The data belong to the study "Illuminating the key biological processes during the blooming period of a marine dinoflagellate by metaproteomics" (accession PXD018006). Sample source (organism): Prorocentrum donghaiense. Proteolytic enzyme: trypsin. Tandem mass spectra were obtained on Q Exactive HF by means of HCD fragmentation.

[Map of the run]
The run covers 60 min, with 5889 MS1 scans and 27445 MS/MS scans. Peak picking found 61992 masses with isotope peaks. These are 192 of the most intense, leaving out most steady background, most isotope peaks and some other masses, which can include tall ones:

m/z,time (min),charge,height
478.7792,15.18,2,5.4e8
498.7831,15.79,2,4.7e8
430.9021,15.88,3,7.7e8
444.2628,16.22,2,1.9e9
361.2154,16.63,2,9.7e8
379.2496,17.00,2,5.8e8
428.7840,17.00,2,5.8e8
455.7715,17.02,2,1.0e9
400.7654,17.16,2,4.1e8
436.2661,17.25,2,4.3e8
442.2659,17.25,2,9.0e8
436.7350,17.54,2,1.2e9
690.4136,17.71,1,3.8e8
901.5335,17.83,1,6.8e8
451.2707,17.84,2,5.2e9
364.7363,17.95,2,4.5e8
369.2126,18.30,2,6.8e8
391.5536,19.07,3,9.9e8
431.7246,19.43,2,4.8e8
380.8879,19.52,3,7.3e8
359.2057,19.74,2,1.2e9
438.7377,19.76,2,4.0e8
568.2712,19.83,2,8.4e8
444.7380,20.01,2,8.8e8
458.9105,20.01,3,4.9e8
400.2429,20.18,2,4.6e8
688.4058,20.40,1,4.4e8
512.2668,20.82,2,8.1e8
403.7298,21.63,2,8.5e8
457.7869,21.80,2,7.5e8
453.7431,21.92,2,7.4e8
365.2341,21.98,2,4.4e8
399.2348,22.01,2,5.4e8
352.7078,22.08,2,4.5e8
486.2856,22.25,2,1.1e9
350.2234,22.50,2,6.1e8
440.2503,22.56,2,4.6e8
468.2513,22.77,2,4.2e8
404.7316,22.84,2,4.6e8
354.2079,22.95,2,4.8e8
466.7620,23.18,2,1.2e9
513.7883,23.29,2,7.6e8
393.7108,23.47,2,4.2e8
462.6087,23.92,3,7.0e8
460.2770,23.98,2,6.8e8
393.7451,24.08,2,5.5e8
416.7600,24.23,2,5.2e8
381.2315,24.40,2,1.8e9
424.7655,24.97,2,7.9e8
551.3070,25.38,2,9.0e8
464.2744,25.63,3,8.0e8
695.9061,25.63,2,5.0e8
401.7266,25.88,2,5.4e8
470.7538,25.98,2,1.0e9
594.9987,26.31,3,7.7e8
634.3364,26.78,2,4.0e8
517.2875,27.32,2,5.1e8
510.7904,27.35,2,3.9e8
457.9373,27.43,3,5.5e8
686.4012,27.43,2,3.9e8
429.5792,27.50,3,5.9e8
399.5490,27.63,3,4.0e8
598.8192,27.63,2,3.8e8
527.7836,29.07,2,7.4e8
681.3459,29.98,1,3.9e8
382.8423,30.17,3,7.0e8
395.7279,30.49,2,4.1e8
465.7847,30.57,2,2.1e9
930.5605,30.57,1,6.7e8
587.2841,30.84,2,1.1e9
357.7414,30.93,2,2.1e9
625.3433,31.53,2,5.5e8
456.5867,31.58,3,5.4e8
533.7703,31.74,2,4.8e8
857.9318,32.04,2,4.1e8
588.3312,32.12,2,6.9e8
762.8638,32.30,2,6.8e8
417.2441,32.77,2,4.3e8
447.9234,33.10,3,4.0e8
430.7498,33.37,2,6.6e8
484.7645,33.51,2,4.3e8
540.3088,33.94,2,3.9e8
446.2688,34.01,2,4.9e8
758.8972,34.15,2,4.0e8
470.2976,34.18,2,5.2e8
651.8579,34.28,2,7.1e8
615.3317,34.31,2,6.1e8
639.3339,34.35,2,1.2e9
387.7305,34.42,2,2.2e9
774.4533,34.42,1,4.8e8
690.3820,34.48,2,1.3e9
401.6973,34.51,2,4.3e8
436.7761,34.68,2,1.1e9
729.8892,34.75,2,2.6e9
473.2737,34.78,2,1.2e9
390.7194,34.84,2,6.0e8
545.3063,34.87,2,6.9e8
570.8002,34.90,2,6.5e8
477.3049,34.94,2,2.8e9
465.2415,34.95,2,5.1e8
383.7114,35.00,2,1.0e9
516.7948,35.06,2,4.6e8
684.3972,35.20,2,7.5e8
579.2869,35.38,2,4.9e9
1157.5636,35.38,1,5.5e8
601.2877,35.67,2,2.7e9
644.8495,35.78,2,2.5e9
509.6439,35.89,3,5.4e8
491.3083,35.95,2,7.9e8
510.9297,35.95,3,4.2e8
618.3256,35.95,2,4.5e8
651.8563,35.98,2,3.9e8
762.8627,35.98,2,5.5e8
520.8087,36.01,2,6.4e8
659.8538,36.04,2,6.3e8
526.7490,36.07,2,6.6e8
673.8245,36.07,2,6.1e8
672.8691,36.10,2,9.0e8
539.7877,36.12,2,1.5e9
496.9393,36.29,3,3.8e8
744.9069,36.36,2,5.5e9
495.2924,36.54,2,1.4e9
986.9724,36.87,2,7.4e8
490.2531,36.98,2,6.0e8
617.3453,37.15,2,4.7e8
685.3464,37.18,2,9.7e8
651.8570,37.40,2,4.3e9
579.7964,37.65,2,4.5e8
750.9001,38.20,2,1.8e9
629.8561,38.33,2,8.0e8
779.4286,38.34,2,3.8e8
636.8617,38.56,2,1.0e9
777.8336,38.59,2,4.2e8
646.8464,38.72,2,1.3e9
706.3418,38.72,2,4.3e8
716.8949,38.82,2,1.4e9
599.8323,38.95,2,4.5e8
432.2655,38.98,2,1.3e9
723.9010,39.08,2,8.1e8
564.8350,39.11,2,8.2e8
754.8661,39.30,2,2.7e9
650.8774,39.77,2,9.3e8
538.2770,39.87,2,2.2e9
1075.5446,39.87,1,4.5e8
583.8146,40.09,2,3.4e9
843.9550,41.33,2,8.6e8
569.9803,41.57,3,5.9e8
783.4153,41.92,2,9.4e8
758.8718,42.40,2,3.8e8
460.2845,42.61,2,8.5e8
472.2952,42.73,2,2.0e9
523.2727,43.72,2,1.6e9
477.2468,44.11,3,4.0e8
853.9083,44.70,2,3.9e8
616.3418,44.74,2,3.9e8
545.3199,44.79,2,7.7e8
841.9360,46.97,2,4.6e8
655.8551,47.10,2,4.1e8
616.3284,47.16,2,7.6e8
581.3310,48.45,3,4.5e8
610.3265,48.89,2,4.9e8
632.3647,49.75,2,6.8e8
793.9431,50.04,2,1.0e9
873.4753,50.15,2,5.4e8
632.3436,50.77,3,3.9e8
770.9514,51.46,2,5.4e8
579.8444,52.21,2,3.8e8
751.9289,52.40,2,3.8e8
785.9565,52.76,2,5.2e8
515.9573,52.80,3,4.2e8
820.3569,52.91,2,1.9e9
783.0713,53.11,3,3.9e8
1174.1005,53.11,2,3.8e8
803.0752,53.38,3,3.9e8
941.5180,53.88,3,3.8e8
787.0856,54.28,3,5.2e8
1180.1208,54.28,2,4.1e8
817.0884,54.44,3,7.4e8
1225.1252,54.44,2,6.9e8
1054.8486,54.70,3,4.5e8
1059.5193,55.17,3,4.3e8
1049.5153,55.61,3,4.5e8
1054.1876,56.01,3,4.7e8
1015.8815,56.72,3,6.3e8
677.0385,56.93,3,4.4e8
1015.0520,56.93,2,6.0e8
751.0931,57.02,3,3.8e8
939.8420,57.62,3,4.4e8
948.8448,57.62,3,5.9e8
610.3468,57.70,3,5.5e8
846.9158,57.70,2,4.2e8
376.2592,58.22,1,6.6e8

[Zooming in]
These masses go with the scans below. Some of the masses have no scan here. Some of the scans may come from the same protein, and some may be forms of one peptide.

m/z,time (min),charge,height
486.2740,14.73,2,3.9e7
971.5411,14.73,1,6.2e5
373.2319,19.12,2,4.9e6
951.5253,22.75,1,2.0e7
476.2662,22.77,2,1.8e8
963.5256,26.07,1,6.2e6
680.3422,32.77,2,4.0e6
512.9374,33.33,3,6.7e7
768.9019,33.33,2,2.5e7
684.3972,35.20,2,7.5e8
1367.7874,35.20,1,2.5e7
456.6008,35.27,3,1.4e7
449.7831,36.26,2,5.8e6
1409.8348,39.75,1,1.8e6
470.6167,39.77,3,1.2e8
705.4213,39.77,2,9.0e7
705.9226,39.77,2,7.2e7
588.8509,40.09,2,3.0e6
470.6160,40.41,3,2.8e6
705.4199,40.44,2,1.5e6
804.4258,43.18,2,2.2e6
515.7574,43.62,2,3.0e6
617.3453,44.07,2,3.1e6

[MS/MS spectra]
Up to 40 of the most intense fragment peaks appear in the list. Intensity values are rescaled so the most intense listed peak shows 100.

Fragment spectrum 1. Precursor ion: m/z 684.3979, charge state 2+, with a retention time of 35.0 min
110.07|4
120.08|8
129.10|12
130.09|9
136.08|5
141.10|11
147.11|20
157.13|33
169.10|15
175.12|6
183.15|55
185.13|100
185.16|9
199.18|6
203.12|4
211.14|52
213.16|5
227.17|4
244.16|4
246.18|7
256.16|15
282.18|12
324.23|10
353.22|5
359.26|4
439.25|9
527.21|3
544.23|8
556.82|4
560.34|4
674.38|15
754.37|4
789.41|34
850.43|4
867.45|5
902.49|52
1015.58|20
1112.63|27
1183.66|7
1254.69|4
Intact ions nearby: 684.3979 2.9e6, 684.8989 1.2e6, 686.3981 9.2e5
Candidates: {"IAAPLIDNSNLVK": "99%"}
Source protein: Subtilisin (PCOR1329_LOCUS27986, A0ABN9SAC2, Prorocentrum cordatum)
Interpreted peaks: y1-H2O 129.10, y1-NH3 130.09, internal AP-CO 141.10, y1 147.11, a2 157.13, internal AP 169.10, internal PL-CO 183.15, b2 185.13, internal LV-CO 185.16, internal LI-CO 199.18, internal PL 211.14, internal LV 213.16, internal LI 227.17, y2 246.18, b3 256.16, internal APL 282.18, internal PLI 324.23, b4 353.22, y3 359.26, internal PLID 439.25, y10^2 556.82, y5 560.34, y6 674.38, y7 789.41, y8 902.49, y9 1015.58, y10 1112.63, y11 1183.66, y12 1254.69

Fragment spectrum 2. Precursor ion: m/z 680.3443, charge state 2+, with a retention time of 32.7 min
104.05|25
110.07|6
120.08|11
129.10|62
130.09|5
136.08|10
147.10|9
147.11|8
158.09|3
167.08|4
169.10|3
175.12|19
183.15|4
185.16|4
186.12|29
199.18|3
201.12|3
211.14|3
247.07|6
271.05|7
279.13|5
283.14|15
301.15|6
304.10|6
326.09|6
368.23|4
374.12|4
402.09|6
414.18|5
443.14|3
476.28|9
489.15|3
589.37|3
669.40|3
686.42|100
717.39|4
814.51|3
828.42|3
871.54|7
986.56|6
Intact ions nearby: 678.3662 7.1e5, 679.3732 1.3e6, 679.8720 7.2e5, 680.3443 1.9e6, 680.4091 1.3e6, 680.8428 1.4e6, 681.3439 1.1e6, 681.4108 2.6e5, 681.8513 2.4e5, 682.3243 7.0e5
Candidates: {"[-17.0265]-QMMDGKPISTLR": "99%"}
Source protein: Uncharacterized protein (PCOR1329_LOCUS14558, A0ABN9QUH8, Prorocentrum cordatum)
Interpreted peaks: imm. M 104.05, y1-NH3 158.09, y1 175.12, internal PI-CO 183.15, internal GK 186.12, internal IS 201.12, internal PI 211.14, internal MD 247.07, internal DGK 301.15, internal MDG 304.10, b3 374.12, y4 476.28, b4 489.15, y6-NH3 669.40, y6 686.42, y7 814.51, y8 871.54, y9 986.56

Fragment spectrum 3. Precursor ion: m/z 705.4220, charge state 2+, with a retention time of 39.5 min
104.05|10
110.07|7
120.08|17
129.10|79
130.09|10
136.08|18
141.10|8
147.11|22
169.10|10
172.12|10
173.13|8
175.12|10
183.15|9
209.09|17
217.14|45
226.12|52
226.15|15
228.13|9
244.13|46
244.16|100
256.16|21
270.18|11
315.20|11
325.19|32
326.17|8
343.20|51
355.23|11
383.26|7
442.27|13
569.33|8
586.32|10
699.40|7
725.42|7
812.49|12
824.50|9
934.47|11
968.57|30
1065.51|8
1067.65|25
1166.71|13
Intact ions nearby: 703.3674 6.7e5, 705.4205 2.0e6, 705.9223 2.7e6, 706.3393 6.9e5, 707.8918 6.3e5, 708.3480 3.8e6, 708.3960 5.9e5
Candidates: {"DKVVGVLLNLDPK": "99%"}
Source protein: B30.2/SPRY domain-containing protein (PCOR1329_LOCUS41587, A0ABN9TRU7, Prorocentrum cordatum)
Interpreted peaks: y1-H2O 129.10, y1-NH3 130.09, y1 147.11, b2-H2O 226.12, y2-H2O 226.15, internal LN 228.13, b2 244.13, y2 244.16, internal VVG 256.16, internal GVL 270.18, a3 315.20, b3-H2O 325.19, b3-NH3 326.17, b3 343.20, internal VVGV 355.23, internal GVLL 383.26, b4 442.27, y5 586.32, y6 699.40, y7 812.49, y9 968.57, y10 1067.65, y11 1166.71

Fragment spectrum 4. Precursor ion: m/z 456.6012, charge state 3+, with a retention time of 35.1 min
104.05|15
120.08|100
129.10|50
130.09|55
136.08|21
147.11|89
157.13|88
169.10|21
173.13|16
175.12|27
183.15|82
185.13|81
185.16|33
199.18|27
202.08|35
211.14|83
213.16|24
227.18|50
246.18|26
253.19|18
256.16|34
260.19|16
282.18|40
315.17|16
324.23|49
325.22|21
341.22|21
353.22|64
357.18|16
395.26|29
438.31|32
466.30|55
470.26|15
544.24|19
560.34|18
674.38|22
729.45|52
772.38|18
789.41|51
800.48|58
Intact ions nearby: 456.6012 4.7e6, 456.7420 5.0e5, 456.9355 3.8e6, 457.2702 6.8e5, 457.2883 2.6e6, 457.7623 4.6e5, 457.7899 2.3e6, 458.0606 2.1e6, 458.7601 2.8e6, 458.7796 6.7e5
The same neutral mass as scan 1, at another charge and at about the same time. Recurring here: that scan's b2, b3, b4, y1, y2, y5, y6 and y7.
Candidates: {"IAAPLIDNSNLVK": "99%"}
Source protein: Subtilisin (PCOR1329_LOCUS27986, A0ABN9SAC2, Prorocentrum cordatum)
Interpreted peaks: y1-H2O 129.10, y1-NH3 130.09, y1 147.11, a2 157.13, b2 185.13, y2 246.18, b3 256.16, internal APL 282.18, internal SNL 315.17, internal PLI 324.23, a4 325.22, b4 353.22, internal APLI 395.26, a5 438.31, b5 466.30, y5 560.34, y6 674.38, y7-NH3 772.38, y7 789.41

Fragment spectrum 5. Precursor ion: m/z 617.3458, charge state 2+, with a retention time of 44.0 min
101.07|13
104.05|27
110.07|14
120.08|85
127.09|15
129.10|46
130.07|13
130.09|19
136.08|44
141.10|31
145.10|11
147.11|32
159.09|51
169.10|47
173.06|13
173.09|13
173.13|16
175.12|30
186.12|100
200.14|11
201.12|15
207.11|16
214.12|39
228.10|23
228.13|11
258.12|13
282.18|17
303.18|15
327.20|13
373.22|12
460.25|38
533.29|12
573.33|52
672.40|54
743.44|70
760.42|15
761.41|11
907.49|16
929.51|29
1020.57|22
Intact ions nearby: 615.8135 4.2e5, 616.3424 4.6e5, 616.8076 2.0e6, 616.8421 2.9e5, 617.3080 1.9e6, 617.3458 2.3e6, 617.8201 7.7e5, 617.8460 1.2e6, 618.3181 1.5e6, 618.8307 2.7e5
Candidates: {"NVLFNLSGEIK": "99%"}
Source protein: Cyclin-dependent kinase 2 homolog (PCOR1329_LOCUS31919, A0ABN9SRC0, Prorocentrum cordatum)
Interpreted peaks: imm. F 120.08, y1-H2O 129.10, y1-NH3 130.09, y1 147.11, a2 186.12, b2 214.12, b3 327.20, y5 533.29, y7 760.42, y8 907.49, y9 1020.57

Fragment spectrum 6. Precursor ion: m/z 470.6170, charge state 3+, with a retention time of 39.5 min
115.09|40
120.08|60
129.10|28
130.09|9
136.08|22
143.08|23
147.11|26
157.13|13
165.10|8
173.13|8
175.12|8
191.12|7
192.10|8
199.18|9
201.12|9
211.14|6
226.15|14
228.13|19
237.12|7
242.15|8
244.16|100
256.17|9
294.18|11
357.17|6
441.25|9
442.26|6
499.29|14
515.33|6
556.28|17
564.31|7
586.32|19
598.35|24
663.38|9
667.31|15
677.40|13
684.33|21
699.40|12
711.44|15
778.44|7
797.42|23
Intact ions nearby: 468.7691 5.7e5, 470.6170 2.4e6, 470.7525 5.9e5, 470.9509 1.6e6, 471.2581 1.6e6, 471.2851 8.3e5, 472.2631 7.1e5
The same neutral mass as scan 3, at another charge and at about the same time. Shared peaks include scan 3's b4, y1, y2, y5 and y6.
Candidates: {"DKVVGVLLNLDPK": "99%"}
Source protein: B30.2/SPRY domain-containing protein (PCOR1329_LOCUS41587, A0ABN9TRU7, Prorocentrum cordatum)
Interpreted peaks: y1-H2O 129.10, y1-NH3 130.09, y1 147.11, y2-H2O 226.15, y2 244.16, internal VVG 256.17, b4 442.26, b5 499.29, y5 586.32, b6 598.35, y6 699.40, b7 711.44

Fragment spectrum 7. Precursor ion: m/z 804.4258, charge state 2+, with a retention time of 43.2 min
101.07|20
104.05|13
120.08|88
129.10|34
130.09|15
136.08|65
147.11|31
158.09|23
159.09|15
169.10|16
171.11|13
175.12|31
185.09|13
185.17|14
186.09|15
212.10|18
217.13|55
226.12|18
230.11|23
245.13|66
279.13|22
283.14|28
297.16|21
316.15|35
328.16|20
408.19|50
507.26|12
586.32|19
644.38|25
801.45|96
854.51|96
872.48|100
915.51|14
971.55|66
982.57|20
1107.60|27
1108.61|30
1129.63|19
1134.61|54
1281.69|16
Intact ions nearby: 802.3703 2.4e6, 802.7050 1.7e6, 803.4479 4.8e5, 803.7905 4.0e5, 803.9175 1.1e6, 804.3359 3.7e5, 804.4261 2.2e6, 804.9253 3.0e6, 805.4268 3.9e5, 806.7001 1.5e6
Candidates: {"AGTPFYVAPEVLTSR": "99%"}
Source protein: Protein kinase domain-containing protein (PCOR1329_LOCUS76844, A0ABN9XHV2, Prorocentrum cordatum)
Interpreted peaks: a2 101.07, imm. F 120.08, imm. Y 136.08, y1-NH3 158.09, internal AP 169.10, internal VA 171.11, y1 175.12, b3-H2O 212.10, internal PF-CO 217.13, b3 230.11, internal PF 245.13, internal PFY 408.19, internal PFYV 507.26, y7 801.45, y8 872.48, y9 971.55, y10 1134.61, y11 1281.69

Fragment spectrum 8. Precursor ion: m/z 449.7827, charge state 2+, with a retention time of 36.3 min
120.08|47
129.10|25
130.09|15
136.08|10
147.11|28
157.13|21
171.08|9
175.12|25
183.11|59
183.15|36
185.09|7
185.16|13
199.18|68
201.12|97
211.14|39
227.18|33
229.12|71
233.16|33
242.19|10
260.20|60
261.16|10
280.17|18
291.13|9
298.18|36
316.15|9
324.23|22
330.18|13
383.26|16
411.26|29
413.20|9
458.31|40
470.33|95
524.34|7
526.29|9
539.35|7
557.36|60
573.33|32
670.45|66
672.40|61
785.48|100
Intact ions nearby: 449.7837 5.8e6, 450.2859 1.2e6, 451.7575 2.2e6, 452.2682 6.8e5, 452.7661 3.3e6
Candidates: {"LDISPILK": "99%"}
Source protein: Endonuclease/exonuclease/phosphatase domain-containing protein (PCOR1329_LOCUS85237, A0ABN9YFI1, Prorocentrum cordatum)
Interpreted peaks: y1-H2O 129.10, y1-NH3 130.09, y1 147.11, internal PI-CO 183.15, internal SP 185.09, internal IL-CO 199.18, a2 201.12, internal PI 211.14, internal IL 227.18, b2 229.12, y2-H2O 242.19, y2 260.20, internal ISP-H2O 280.17, internal ISP 298.18, internal DIS 316.15, internal PIL 324.23, internal ISPI 411.26, internal DISP 413.20, y4 470.33, b5 526.29, y5-H2O 539.35, y5 557.36, y6 670.45, y7 785.48

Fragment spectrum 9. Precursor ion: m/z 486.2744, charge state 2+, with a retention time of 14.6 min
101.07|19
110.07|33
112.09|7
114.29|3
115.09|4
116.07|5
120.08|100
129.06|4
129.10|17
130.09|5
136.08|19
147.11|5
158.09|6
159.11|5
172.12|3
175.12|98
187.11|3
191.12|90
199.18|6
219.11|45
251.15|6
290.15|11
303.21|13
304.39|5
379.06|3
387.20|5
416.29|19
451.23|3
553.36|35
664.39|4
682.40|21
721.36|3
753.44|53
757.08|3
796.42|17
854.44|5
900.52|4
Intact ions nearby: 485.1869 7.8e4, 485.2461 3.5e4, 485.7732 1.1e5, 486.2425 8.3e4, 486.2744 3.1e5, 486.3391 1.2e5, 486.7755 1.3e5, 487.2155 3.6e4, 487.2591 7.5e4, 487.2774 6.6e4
Candidates: {"AFAEHLKR": "99%"}
Source protein: 40S ribosomal protein S19 (PCOR1329_LOCUS12747, A0ABN9QNJ9, Prorocentrum cordatum)
Interpreted peaks: imm. H 110.07, imm. R-NH3 112.09, imm. F 120.08, y1-NH3 158.09, y1 175.12, a2 191.12, b2 219.11, internal HL 251.15, b3 290.15, y2 303.21, y3 416.29, y4 553.36, y5-H2O 664.39, y5 682.40, y6 753.44

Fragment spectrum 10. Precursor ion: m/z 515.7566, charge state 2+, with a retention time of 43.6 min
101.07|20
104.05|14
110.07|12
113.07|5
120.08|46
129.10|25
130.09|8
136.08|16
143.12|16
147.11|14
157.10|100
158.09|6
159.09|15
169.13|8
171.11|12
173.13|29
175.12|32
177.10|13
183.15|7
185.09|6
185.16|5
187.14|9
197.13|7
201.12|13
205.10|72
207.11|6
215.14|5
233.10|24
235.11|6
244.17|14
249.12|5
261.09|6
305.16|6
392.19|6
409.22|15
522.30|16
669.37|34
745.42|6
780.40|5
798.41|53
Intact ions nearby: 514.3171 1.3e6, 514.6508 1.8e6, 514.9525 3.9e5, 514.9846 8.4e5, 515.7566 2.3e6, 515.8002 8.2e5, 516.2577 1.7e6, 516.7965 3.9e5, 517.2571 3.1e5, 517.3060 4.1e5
Candidates: {"TMEFLSFR": "99%"}
Source protein: Tyrosine-protein phosphatase domain-containing protein (PCOR1329_LOCUS66333, A0ABN9WDG6, Prorocentrum cordatum)
Interpreted peaks: imm. M 104.05, imm. F 120.08, y1-NH3 158.09, internal LS-CO 173.13, y1 175.12, internal LS 201.12, a2 205.10, internal SF-CO 207.11, b2 233.10, internal SF 235.11, internal ME 261.09, y2-NH3 305.16, y3-NH3 392.19, y3 409.22, y4 522.30, y5 669.37, y6-H2O 780.40, y6 798.41

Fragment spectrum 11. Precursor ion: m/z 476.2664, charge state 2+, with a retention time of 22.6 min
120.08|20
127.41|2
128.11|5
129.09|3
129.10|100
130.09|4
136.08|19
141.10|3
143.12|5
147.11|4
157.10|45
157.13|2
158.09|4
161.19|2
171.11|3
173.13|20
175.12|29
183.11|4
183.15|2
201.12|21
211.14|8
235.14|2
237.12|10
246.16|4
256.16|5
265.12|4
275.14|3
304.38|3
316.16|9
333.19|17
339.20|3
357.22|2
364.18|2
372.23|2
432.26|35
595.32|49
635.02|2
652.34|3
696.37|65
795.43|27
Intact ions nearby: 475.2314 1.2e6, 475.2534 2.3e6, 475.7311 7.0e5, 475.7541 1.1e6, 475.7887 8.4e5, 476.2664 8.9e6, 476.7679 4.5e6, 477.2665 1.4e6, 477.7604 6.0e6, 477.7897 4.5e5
Candidates: {"GVVTYVSAR": "99%"}
Source protein: MORN repeat-containing protein 5 (PCOR1329_LOCUS22706, A0ABN9RQ63, Prorocentrum cordatum)
Interpreted peaks: a2 129.10, imm. Y 136.08, b2 157.10, y1-NH3 158.09, internal VT-CO 173.13, y1 175.12, internal VT-H2O 183.11, internal VT 201.12, internal TY-CO 237.12, y2 246.16, b3 256.16, internal TY 265.12, y3-NH3 316.16, y3 333.19, b4-H2O 339.20, b4 357.22, internal VTY 364.18, y4 432.26, y5 595.32, y6 696.37, y7 795.43

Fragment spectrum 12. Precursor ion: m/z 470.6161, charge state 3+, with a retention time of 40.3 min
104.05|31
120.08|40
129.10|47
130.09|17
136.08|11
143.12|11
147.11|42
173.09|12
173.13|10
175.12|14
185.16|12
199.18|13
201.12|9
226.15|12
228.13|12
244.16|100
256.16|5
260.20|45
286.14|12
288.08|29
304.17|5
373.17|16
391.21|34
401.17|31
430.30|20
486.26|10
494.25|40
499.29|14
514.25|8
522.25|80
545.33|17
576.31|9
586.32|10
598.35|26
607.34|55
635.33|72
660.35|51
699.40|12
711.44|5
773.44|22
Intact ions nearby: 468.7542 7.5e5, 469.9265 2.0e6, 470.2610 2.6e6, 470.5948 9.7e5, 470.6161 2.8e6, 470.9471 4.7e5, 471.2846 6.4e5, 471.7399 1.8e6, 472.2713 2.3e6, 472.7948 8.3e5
Same precursor as scan 6. Shared peaks include that scan's b5, b6, b7, y1, y2, y5 and y6.
Candidates: {"DKVVGVLLNLDPK": "99%"}
Source protein: B30.2/SPRY domain-containing protein (PCOR1329_LOCUS41587, A0ABN9TRU7, Prorocentrum cordatum)
Interpreted peaks: y1-H2O 129.10, y1-NH3 130.09, y1 147.11, y2-H2O 226.15, y2 244.16, internal VVG 256.16, b5 499.29, y5 586.32, b6 598.35, y6 699.40, b7 711.44

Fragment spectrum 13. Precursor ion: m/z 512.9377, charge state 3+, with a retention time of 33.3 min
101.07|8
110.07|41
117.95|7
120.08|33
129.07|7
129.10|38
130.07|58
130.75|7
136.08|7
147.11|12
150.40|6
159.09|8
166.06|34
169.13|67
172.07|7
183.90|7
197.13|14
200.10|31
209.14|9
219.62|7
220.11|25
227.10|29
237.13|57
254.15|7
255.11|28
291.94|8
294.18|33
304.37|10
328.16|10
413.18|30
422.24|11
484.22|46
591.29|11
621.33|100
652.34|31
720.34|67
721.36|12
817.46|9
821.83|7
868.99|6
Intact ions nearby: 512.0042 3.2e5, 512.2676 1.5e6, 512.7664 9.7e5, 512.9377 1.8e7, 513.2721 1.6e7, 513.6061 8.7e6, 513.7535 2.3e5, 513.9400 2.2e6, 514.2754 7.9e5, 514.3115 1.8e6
Candidates: {"VHPEWAPVGAAQFK": "90%"}
Source protein: Peptidyl-prolyl cis-trans isomerase (PCOR1329_LOCUS42398, A0ABN9TU90, Prorocentrum cordatum)
Interpreted peaks: imm. Q 101.07, imm. H 110.07, imm. F 120.08, internal GA 129.07, y1-H2O 129.10, y1 147.11, imm. W 159.09, internal PV-CO 169.13, internal PV 197.13, internal AQ 200.10, a2 209.14, internal PE 227.10, b2 237.13, internal PVG 254.15, y2 294.18, internal GAAQ 328.16, internal PEW 413.18, y3 422.24, internal PEWA 484.22, y6 621.33, y8 817.46

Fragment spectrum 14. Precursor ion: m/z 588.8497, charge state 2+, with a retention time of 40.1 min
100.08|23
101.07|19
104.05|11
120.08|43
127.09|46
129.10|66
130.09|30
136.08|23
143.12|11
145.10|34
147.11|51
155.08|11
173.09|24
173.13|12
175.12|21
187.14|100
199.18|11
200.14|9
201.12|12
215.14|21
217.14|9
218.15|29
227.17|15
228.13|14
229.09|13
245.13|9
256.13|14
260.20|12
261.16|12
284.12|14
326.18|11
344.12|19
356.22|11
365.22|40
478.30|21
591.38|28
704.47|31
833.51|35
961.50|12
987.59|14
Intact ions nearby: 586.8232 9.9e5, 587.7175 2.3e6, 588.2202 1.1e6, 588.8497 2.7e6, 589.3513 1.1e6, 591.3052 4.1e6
Candidates: {"ATK[+43.0058]EILLFAK": "90%"}
Source protein: Uncharacterized protein (PCOR1329_LOCUS42600, A0ABN9TV18, Prorocentrum cordatum)
Interpreted peaks: imm. F 120.08, y1-H2O 129.10, y1-NH3 130.09, a2 145.10, y1 147.11, b2-H2O 155.08, b2 173.09, internal IL-CO 199.18, y2-H2O 200.14, y2-NH3 201.12, y2 218.15, internal IL 227.17, internal LF 261.16, b3-H2O 326.18, internal EIL 356.22, y3 365.22, y4 478.30, y5 591.38, y6 704.47, y7 833.51, y8-NH3 987.59

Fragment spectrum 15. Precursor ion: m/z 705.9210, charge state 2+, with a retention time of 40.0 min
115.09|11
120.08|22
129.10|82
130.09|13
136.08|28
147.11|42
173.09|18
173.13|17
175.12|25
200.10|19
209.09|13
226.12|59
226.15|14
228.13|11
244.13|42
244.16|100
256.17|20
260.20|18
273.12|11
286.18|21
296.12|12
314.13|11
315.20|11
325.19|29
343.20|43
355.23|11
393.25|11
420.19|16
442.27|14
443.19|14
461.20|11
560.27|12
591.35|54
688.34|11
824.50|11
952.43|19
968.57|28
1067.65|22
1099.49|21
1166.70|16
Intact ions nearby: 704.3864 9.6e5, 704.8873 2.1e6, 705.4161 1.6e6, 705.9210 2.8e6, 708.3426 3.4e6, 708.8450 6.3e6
Candidates: {"DKVVGVLLNLDPK via the M+1 peak": "90%"}
Source protein: B30.2/SPRY domain-containing protein (PCOR1329_LOCUS41587, A0ABN9TRU7, Prorocentrum cordatum)
Interpreted peaks: y1-H2O 129.10, y1-NH3 130.09, y1 147.11, b2-H2O 226.12, y2-H2O 226.15, internal LN 228.13, b2 244.13, y2 244.16, internal VVG 256.17, a3 315.20, b3-H2O 325.19, b3 343.20, internal VVGV 355.23, b4 442.27, y9 968.57, y10 1067.65

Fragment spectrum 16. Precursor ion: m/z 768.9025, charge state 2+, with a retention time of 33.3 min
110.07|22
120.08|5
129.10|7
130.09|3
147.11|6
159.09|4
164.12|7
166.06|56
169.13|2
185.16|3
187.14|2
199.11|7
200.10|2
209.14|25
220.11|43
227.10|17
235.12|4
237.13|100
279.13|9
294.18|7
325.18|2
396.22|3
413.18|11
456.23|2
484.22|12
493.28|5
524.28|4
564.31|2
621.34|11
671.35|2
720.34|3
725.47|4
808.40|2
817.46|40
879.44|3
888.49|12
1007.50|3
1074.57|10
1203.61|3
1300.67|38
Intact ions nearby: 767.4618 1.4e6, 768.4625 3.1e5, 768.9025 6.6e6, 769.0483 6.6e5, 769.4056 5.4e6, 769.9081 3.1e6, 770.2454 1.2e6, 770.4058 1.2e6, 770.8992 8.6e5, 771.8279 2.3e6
The same neutral mass as scan 13, in a different charge state and at about the same time. Shared peaks include that scan's b2, y1, y2, y6 and y8.
Candidates: {"VHPEWAPVGAAQFK": "99%"}
Source protein: Peptidyl-prolyl cis-trans isomerase (PCOR1329_LOCUS42398, A0ABN9TU90, Prorocentrum cordatum)
Interpreted peaks: imm. H 110.07, imm. F 120.08, y1-H2O 129.10, y1-NH3 130.09, y1 147.11, imm. W 159.09, internal PE-CO 199.11, internal AQ 200.10, a2 209.14, internal PE 227.10, internal HP 235.12, b2 237.13, y2 294.18, internal PVGAA 396.22, internal PEW 413.18, internal PEWA 484.22, y4 493.28, internal PVGAAQ 524.28, y5 564.31, y6 621.34, y8 817.46, y9 888.49, y10 1074.57, y11 1203.61, y12 1300.67

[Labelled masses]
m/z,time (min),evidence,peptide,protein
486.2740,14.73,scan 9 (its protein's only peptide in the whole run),AFAEHLKR,40S ribosomal protein S19 (A0ABN9QNJ9) (rests on one peptide)
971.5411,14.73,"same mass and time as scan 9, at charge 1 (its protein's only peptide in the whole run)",AFAEHLKR,40S ribosomal protein S19 (A0ABN9QNJ9) (rests on one peptide)
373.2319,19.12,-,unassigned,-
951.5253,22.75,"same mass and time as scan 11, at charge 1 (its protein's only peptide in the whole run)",GVVTYVSAR,MORN repeat-containing protein 5 (A0ABN9RQ63) (rests on one peptide)
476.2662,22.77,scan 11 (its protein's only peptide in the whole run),GVVTYVSAR,MORN repeat-containing protein 5 (A0ABN9RQ63) (rests on one peptide)
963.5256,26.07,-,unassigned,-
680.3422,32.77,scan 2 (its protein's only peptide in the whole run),[-17.0265]-QMMDGKPISTLR,Uncharacterized protein (A0ABN9QUH8) (rests on one peptide)
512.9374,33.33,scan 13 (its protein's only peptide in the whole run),VHPEWAPVGAAQFK,Peptidyl-prolyl cis-trans isomerase (A0ABN9TU90) (rests on one peptide)
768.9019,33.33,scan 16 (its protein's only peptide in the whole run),VHPEWAPVGAAQFK,Peptidyl-prolyl cis-trans isomerase (A0ABN9TU90) (rests on one peptide)
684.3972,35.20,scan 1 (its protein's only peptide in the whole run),IAAPLIDNSNLVK,Subtilisin (A0ABN9SAC2) (rests on one peptide)
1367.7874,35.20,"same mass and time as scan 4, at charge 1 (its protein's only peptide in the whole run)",IAAPLIDNSNLVK,Subtilisin (A0ABN9SAC2) (rests on one peptide)
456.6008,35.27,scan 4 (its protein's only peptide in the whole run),IAAPLIDNSNLVK,Subtilisin (A0ABN9SAC2) (rests on one peptide)
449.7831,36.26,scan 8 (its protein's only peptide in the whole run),LDISPILK,Endonuclease/exonuclease/phosphatase domain-containing protein (A0ABN9YFI1) (rests on one peptide)
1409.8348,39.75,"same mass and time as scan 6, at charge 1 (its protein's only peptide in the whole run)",DKVVGVLLNLDPK,B30.2/SPRY domain-containing protein (A0ABN9TRU7) (rests on one peptide)
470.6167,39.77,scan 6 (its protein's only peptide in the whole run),DKVVGVLLNLDPK,B30.2/SPRY domain-containing protein (A0ABN9TRU7) (rests on one peptide)
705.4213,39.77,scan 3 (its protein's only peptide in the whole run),DKVVGVLLNLDPK,B30.2/SPRY domain-containing protein (A0ABN9TRU7) (rests on one peptide)
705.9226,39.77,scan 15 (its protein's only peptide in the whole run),DKVVGVLLNLDPK via the M+1 peak,B30.2/SPRY domain-containing protein (A0ABN9TRU7) (rests on one peptide)
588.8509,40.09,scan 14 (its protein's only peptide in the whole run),ATK[+43.0058]EILLFAK,Uncharacterized protein (A0ABN9TV18) (rests on one peptide)
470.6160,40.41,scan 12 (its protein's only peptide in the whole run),DKVVGVLLNLDPK,B30.2/SPRY domain-containing protein (A0ABN9TRU7) (rests on one peptide)
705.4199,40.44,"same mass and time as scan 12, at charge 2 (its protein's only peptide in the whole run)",DKVVGVLLNLDPK,B30.2/SPRY domain-containing protein (A0ABN9TRU7) (rests on one peptide)
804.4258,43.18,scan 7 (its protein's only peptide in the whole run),AGTPFYVAPEVLTSR,Protein kinase domain-containing protein (A0ABN9XHV2) (rests on one peptide)
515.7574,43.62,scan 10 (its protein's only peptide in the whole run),TMEFLSFR,Tyrosine-protein phosphatase domain-containing protein (A0ABN9WDG6) (rests on one peptide)
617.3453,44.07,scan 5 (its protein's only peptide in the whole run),NVLFNLSGEIK,Cyclin-dependent kinase 2 homolog (A0ABN9SRC0) (rests on one peptide)